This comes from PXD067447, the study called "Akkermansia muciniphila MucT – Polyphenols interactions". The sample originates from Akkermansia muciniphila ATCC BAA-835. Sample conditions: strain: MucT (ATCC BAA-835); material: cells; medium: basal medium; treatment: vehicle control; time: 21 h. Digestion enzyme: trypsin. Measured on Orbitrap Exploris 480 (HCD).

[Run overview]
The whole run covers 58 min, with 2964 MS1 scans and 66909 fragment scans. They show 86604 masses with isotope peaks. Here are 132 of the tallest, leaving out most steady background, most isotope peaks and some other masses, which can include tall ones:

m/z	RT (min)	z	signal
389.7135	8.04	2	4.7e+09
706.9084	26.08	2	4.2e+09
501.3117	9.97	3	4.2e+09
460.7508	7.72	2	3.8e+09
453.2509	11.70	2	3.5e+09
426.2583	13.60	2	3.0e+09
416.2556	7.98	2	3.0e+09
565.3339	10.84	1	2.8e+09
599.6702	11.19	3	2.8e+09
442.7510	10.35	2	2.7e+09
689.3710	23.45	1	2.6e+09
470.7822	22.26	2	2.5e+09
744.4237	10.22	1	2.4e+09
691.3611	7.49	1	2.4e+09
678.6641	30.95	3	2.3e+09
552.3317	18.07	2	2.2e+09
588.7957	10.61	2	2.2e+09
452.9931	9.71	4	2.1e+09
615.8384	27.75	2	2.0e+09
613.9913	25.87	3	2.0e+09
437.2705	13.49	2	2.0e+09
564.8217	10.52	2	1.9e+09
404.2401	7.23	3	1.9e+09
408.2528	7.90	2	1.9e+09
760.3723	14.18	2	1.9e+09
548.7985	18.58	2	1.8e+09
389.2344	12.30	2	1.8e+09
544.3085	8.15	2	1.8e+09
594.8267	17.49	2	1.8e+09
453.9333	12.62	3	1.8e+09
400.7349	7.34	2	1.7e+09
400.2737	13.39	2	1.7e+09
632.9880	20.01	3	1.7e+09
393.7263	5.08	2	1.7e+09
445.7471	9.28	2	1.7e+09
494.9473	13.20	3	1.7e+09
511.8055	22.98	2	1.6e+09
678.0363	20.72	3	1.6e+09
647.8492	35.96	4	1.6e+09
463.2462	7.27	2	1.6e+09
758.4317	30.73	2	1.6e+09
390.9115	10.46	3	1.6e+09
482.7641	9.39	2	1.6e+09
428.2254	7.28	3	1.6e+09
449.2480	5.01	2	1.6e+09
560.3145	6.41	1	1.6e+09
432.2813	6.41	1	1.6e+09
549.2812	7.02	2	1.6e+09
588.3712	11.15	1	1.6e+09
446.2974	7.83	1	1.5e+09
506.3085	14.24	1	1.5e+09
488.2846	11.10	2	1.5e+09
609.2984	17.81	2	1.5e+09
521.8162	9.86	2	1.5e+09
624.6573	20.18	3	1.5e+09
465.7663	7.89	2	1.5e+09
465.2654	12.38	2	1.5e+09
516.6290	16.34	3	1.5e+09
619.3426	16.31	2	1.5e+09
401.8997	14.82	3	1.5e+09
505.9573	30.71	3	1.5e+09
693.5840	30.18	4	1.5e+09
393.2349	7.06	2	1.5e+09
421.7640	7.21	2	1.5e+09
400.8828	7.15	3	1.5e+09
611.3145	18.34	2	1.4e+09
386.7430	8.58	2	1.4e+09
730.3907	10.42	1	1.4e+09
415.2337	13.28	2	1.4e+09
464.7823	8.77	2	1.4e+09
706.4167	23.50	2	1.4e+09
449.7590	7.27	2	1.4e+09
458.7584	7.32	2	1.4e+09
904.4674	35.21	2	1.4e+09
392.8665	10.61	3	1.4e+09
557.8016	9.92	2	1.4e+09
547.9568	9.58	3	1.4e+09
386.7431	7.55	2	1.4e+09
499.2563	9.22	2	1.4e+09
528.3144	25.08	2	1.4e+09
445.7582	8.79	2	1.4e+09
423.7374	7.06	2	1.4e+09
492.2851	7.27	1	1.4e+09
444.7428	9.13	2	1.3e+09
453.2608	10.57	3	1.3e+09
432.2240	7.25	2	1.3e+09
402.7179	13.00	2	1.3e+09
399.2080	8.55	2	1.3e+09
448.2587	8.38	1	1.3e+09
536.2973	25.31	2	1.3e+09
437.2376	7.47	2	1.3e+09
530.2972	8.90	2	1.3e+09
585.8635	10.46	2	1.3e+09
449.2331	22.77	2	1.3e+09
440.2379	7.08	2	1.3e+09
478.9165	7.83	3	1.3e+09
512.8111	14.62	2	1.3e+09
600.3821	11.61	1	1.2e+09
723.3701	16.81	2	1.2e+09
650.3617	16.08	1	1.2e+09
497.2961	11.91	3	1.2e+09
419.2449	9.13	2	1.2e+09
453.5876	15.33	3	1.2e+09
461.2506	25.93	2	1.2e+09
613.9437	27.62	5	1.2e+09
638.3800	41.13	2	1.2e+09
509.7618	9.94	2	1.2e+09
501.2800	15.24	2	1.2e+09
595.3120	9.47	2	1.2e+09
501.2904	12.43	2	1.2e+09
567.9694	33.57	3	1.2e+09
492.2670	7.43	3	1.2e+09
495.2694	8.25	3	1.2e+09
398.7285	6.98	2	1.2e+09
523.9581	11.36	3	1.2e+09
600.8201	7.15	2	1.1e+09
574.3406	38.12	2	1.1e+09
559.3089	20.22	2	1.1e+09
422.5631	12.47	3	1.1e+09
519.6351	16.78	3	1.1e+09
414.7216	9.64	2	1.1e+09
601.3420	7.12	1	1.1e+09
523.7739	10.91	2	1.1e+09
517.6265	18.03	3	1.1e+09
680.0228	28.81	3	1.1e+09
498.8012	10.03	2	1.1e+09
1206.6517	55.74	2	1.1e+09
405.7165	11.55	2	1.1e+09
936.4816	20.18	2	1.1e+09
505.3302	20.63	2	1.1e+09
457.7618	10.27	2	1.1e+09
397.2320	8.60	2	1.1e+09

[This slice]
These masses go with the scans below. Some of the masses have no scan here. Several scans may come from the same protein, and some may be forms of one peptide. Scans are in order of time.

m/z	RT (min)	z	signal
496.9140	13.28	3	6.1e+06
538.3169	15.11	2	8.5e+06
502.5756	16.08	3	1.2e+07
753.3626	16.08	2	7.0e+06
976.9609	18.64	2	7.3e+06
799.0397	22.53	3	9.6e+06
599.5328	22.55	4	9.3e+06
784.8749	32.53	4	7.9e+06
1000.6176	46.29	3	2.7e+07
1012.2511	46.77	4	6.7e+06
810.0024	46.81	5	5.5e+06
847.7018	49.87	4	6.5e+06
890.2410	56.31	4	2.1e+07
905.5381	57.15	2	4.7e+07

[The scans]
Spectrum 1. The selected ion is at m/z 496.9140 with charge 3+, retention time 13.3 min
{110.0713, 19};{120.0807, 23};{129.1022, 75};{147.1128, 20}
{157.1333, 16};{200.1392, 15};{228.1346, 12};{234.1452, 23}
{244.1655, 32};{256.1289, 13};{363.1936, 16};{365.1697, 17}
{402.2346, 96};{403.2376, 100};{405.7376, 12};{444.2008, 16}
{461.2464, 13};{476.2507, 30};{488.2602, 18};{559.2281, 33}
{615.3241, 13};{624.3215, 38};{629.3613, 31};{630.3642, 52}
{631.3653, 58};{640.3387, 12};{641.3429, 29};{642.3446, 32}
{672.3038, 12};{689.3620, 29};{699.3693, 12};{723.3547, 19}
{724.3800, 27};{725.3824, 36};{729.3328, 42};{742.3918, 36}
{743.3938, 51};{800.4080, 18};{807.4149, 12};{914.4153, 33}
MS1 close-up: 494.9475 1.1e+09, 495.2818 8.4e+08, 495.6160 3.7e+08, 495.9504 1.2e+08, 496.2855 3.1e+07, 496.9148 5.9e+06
Explained peaks:
y1 +K: 147.1128
y4 +HCG: 444.2008
y5 +D: 559.2281
y6 +I: 672.3038
y7 +G: 729.3328
y7++: 365.1697
y10 +GGA: 914.4153
b4: 476.2507
b7 +VGG: 689.3620
y1-H2O: 129.1022
b8-H2O: 742.3918
Imm-H: 110.0713
Imm-F: 120.0807
Candidate sequences: {"KEAFVGGAGIDHCGK": "very strong, 99%"}

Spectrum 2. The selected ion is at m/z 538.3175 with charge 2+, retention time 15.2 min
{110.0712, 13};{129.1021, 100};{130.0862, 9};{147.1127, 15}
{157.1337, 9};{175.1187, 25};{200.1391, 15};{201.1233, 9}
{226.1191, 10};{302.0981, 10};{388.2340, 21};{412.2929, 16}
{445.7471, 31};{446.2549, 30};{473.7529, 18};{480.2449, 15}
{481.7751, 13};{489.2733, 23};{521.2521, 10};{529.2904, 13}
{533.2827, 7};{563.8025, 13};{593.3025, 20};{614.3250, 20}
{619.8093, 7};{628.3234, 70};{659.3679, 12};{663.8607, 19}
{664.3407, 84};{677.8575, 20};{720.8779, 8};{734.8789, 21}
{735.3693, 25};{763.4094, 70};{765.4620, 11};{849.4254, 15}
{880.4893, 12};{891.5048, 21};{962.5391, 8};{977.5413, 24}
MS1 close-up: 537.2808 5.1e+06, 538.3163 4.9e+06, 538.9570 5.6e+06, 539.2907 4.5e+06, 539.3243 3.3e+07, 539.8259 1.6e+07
Explained peaks:
y1 +R: 175.1187
y5: 593.3025
y6 +A: 664.3407
y7 +V: 763.4094
y8 +K: 891.5048
y8++: 446.2549
y9 +A: 962.5391
y9++: 481.7751
b4: 412.2929
a2: 157.1337
Candidate sequences: {"IAKVAFEAAR": "very strong, 99%"}

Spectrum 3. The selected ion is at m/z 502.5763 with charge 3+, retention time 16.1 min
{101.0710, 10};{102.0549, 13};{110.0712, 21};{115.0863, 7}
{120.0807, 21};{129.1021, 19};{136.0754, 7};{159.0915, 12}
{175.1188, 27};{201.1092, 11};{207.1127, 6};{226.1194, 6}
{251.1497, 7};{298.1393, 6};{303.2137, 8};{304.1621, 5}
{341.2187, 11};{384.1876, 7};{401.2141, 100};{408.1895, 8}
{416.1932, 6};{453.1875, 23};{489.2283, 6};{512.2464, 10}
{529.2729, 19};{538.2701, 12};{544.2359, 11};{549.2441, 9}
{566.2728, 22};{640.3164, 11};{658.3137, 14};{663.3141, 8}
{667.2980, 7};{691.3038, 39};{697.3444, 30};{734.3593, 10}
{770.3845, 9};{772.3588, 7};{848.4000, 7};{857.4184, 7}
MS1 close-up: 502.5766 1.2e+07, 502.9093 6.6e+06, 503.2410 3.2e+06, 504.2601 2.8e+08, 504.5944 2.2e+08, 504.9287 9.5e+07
Explained peaks:
y1 +R: 175.1188
y2 +E: 304.1621
y3 +P: 401.2141
y3++: 201.1092
y4 +Q: 529.2729
y5 +E: 658.3137
y6 +N: 772.3588
b3 +WEH: 453.1875
b4 +L: 566.2728
b6 +PA: 734.3593
b7 +N: 848.4000
b8++ +E: 489.2283
y3-NH3: 384.1876
y4-NH3: 512.2464
b7-NH3++: 416.1932
int. QP: 226.1194
int. HL: 251.1497
Imm-Q: 101.0710
Imm-E: 102.0549
Imm-H: 110.0712
Imm-W: 159.0915
Candidate sequences: {"WEHLPANEQPER": "very strong, 99%"}

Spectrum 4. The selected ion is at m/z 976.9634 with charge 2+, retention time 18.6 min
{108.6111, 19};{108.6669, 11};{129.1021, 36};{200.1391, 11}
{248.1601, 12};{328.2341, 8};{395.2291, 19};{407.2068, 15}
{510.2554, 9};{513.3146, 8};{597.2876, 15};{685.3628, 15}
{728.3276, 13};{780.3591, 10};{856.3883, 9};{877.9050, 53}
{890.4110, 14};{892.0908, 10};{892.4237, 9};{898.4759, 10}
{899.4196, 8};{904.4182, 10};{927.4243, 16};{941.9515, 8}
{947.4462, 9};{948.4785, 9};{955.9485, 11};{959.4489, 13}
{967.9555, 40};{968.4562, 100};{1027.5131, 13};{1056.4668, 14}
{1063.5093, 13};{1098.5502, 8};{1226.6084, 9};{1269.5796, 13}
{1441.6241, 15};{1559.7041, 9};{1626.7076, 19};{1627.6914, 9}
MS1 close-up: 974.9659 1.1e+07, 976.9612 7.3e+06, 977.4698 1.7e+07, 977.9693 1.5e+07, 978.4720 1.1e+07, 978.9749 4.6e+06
Explained peaks:
y3 +TMR: 407.2068
y8: 948.4785
y9 +D: 1063.5093
b7: 890.4110
p-H2O++: 967.9555
p-NH3++: 968.4562
Candidate sequences: {"FREREGDDEVVVDTMR": "weak, 60%"}

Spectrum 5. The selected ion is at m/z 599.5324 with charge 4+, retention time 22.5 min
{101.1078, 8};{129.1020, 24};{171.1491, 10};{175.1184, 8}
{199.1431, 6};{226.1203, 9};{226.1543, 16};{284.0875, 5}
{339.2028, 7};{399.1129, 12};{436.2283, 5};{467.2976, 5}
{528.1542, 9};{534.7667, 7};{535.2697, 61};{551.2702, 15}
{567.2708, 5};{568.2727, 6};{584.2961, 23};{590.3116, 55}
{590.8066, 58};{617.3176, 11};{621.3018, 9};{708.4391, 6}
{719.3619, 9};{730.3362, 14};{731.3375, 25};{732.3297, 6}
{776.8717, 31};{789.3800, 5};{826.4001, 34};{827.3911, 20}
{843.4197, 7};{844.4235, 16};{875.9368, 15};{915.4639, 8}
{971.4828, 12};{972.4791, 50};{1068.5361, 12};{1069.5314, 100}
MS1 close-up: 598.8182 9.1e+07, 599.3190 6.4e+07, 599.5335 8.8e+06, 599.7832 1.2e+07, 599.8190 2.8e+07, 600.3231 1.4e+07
Explained peaks:
y1 +R: 175.1184
y5: 621.3018
y11++: 719.3619
y12++ +D: 776.8717
y13++ +V: 826.4001
y13+++: 551.2702
y14++ +V: 875.9368
y14+++: 584.2961
y15+++ +V: 617.3176
b3-H2O: 284.0875
b4-H2O: 399.1129
b5-H2O: 528.1542
Imm-K: 101.1078
Candidate sequences: {"EGDDEVVVDTMRYHKSEMVR": "strong, 90%"}
Likely co-fragmented peptide: KPGAIYMGGFR, charge 2, m/z 598.82; its peaks: b2 226.1543, y4 436.2283, b5 467.2976, y5 567.2708, y6 730.3362, y7 843.4197

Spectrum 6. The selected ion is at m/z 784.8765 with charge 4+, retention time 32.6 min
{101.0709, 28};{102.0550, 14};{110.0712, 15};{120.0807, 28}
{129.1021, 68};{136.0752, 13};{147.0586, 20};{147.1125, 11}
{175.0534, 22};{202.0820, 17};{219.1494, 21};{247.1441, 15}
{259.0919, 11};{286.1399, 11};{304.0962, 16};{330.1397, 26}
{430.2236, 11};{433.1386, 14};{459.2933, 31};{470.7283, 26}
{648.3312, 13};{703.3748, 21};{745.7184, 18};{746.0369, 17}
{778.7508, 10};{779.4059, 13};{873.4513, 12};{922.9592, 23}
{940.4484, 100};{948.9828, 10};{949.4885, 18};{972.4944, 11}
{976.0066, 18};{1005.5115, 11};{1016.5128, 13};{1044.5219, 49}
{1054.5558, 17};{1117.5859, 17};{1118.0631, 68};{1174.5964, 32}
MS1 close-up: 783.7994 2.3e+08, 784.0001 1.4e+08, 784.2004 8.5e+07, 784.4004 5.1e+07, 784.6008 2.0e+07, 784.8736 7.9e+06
Explained peaks:
y8: 940.4484
y8++: 470.7283
y16++: 922.9592
y17++ +V: 972.4944
y19++ +GS: 1044.5219
y20++ +F: 1118.0631
y21++ +L: 1174.5964
b2 +AC: 175.0534
b3 +E: 304.0962
b4 +E: 433.1386
a2: 147.0586
int. EE: 259.0919
int. DAV: 286.1399
Imm-Q: 101.0709
Imm-E: 102.0550
Imm-H: 110.0712
Imm-F: 120.0807
Candidate sequences: {"ACEEADAVLFGSVGGPKWEHLPANEQPER": "strong, 90%"}

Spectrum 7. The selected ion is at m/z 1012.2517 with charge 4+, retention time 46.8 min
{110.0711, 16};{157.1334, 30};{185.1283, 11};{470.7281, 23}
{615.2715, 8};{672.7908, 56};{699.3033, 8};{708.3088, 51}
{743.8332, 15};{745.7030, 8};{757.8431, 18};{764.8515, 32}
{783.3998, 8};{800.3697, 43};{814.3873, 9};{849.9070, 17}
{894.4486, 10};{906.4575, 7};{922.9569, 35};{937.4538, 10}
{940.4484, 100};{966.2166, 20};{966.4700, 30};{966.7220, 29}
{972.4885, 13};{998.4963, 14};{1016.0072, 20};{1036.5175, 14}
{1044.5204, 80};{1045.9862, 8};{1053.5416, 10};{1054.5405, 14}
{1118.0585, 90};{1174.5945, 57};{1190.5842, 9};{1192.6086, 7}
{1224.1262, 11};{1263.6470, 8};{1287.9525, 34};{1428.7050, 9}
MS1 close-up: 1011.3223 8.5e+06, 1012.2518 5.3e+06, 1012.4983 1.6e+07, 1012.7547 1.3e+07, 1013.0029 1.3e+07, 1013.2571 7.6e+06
Against scan 6, the neutral mass is about 909.50 Da heavier. Shared peaks include that scan's y8, y8++, y16++, y17++, y19++, y20++ and y21++.
Explained peaks:
y8: 940.4484
y8++: 470.7281
y9 +L: 1053.5416
y10 +H: 1190.5842
y15++: 894.4486
y16++ +G: 922.9569
y17++ +V: 972.4885
y18++ +S: 1016.0072
y19++ +G: 1044.5204
y20++ +F: 1118.0585
y20+++: 745.7030
y21++ +L: 1174.5945
y21+++: 783.3998
y22++ +V: 1224.1262
y35+++: 1287.9525
y35++++: 966.2166
b2 +AL: 185.1283
b14++: 764.8515
b15++ +A: 800.3697
b16++ +V: 849.9070
b17++ +L: 906.4575
b27++: 1428.7050
b28+++ +H: 998.4963
y9-NH3: 1036.5175
a2: 157.1334
Imm-H: 110.0711
y35++++ isotope: 966.4700
y35++++ 2nd isotope: 966.7220
Candidate sequences: {"ALPEETIRACEEADAVLFGSVGGPKWEHLPANEQPER": "strong, 90%"}

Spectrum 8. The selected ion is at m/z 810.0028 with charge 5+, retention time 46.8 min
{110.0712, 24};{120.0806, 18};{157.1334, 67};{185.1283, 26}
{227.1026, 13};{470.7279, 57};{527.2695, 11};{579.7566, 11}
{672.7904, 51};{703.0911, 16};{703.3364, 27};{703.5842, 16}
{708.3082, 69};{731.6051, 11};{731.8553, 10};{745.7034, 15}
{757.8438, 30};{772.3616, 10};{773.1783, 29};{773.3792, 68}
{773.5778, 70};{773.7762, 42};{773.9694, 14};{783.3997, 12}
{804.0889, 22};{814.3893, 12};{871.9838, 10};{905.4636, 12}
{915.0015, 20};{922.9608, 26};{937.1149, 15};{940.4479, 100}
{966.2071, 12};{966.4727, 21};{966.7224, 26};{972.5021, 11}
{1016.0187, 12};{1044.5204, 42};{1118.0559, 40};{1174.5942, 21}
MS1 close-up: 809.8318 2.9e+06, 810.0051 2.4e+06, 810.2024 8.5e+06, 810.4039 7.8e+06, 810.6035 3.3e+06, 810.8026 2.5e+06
Same neutral mass as scan 7, in a different charge state and at about the same time. Recurring here: that scan's y16++, y17++, y18++, y19++, y20++, y20+++, y21++ and y21+++.
Explained peaks:
y6: 772.3616
y8 +PA: 940.4479
y8++: 470.7279
y9++ +L: 527.2695
y16++: 922.9608
y17++ +V: 972.5021
y18++ +S: 1016.0187
y19++ +G: 1044.5204
y20++ +F: 1118.0559
y20+++: 745.7034
y21++ +L: 1174.5942
y21+++: 783.3997
y35^5: 773.1783
b2 +AL: 185.1283
a2: 157.1334
int. PE: 227.1026
Imm-H: 110.0712
Imm-F: 120.0806
y35^5 isotope: 773.3792
y35^5 2nd isotope: 773.5778
y35^5 3rd isotope: 773.7762
Candidate sequences: {"ALPEETIRACEEADAVLFGSVGGPKWEHLPANEQPER": "strong, 90%"}

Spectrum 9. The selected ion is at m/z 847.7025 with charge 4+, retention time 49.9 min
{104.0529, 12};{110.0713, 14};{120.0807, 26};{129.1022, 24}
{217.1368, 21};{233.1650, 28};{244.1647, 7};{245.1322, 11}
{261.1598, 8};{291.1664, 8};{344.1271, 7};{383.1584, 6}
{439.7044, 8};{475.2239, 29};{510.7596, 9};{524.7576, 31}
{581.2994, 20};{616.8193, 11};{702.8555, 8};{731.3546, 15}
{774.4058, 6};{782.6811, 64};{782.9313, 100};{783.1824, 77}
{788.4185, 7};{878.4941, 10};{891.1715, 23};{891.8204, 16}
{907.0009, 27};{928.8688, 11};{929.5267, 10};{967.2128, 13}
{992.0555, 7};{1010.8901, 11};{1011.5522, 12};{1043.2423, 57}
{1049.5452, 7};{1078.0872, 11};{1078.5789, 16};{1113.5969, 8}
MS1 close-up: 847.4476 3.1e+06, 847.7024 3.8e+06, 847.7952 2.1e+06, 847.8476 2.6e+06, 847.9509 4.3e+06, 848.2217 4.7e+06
Explained peaks:
y3 +SGK: 291.1664
y17++: 878.4941
y18++ +G: 907.0009
y20++ +GI: 992.0555
y22++ +GD: 1078.0872
y23++ +A: 1113.5969
b6++: 383.1584
b7++ +I: 439.7044
b8++ +A: 475.2239
b9++ +V: 524.7576
b10++ +L: 581.2994
b11++ +A: 616.8193
b14++ +GDG: 731.3546
y1-H2O: 129.1022
Imm-M: 104.0529
Imm-H: 110.0713
Candidate sequences: {"SEHHHHIAVLAGDGIGPEVMAQALKVLDAVSGK as its M+1 isotope": "strong, 90%"}

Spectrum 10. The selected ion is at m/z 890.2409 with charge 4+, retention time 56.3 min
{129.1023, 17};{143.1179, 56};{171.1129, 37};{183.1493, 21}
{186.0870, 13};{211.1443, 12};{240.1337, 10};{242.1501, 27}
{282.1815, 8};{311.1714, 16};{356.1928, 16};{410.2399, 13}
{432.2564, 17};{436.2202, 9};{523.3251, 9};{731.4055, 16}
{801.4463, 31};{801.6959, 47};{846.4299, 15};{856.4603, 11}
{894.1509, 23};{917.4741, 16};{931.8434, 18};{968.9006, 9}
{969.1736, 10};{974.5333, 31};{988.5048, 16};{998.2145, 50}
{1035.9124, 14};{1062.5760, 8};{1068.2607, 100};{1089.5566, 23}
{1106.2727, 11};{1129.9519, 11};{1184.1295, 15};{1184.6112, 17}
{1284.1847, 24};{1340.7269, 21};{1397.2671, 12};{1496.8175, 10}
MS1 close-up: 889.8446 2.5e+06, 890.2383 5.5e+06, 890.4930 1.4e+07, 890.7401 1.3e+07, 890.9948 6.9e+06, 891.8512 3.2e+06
Explained peaks:
y4: 432.2564
y7 +AID: 731.4055
y8 +D: 846.4299
y9 +A: 917.4741
y10 +A: 988.5048
y11 +T: 1089.5566
y22++: 1184.1295
y24++ +SL: 1284.1847
y24+++: 856.4603
y25++ +L: 1340.7269
y25+++: 894.1509
y26++ +I: 1397.2671
y26+++: 931.8434
y27+++ +Q: 974.5333
y28++ +A: 1496.8175
y28+++: 998.2145
y29+++ +I: 1035.9124
y30+++ +P: 1068.2607
y31+++ +N: 1106.2727
y32+++ +A: 1129.9519
b2 +GI: 171.1129
b3 +A: 242.1501
b4 +N: 356.1928
b5-NH3: 436.2202
a2: 143.1179
int. PI-CO: 183.1493
int. AN: 186.0870
int. PI: 211.1443
int. PIA: 282.1815
int. PIAQ: 410.2399
int. PIAQI: 523.3251
Candidate sequences: {"GIANPIAQILSLSMLLRYSLGEKTAADAIDSAVR": "strong, 90%"}

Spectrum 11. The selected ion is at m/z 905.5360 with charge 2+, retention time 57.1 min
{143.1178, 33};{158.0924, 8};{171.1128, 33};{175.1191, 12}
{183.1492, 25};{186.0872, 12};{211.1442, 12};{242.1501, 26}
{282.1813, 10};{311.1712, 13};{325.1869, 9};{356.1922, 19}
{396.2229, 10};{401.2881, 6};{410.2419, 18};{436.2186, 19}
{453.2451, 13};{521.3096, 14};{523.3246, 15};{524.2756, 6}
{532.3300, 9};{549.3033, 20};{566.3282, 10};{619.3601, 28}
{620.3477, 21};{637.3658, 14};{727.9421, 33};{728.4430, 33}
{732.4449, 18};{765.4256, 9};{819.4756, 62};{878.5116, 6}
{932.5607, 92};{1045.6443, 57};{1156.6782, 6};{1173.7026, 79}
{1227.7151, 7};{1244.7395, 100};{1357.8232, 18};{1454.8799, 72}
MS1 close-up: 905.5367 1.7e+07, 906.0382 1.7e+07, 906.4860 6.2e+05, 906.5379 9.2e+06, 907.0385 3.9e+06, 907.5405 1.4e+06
Against scan 10, the neutral mass is about 1747.88 Da lighter. The peaks in common include that scan's b2, b3 and b4. Shifted by that mass, divided by the ion's charge: scan 10's y26++ to 523.3246 (y9++ here).
Explained peaks:
y1 +R: 175.1191
y3 +LL: 401.2881
y4 +M: 532.3300
y5 +S: 619.3601
y6 +L: 732.4449
y7 +S: 819.4756
y8 +L: 932.5607
y9 +I: 1045.6443
y9++: 523.3246
y10 +Q: 1173.7026
y11 +A: 1244.7395
y12 +I: 1357.8232
y13 +P: 1454.8799
y13++: 727.9421
b2 +GI: 171.1128
b3 +A: 242.1501
b4 +N: 356.1922
b5 +P: 453.2451
b6 +I: 566.3282
b7 +A: 637.3658
b8 +Q: 765.4256
b9 +I: 878.5116
y1-NH3: 158.0924
y10-NH3: 1156.6782
y11-NH3: 1227.7151
b5-NH3: 436.2186
b6-NH3: 549.3033
a2: 143.1178
int. PI-CO: 183.1492
int. AN: 186.0872
int. PI: 211.1442
int. PIA: 282.1813
int. NPI: 325.1869
int. IANP: 396.2229
int. PIAQ: 410.2419
y13++ isotope: 728.4430
Candidate sequences: {"GIANPIAQILSLSMLLR": "very strong, 99%"}

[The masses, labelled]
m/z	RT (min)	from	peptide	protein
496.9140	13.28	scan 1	KEAFVGGAGIDHCGK	leuB
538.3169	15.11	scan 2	IAKVAFEAAR	leuB
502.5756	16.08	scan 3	WEHLPANEQPER	leuB
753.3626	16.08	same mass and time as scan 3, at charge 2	WEHLPANEQPER	leuB
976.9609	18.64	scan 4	FREREGDDEVVVDTMR (uncertain)	leuB, if the peptide is right
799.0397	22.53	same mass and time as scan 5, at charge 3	EGDDEVVVDTMRYHKSEMVR	leuB
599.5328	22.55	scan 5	EGDDEVVVDTMRYHKSEMVR	leuB
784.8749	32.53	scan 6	ACEEADAVLFGSVGGPKWEHLPANEQPER	leuB
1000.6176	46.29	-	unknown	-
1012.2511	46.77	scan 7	ALPEETIRACEEADAVLFGSVGGPKWEHLPANEQPER	leuB
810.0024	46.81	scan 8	ALPEETIRACEEADAVLFGSVGGPKWEHLPANEQPER	leuB
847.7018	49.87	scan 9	SEHHHHIAVLAGDGIGPEVMAQALKVLDAVSGK as its M+1 isotope	-
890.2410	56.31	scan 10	GIANPIAQILSLSMLLRYSLGEKTAADAIDSAVR	leuB
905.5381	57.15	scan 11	GIANPIAQILSLSMLLR	leuB

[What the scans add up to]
- Scans 1, 2, 3, 5, 6, 7, 8, 10 and 11: 8 peptides of 3-isopropylmalate dehydrogenase (leuB, B2UQ84). These scans cover residues 42-93, 156-185 and 301-334 of its 369 residues. Scan 4 may belong here too.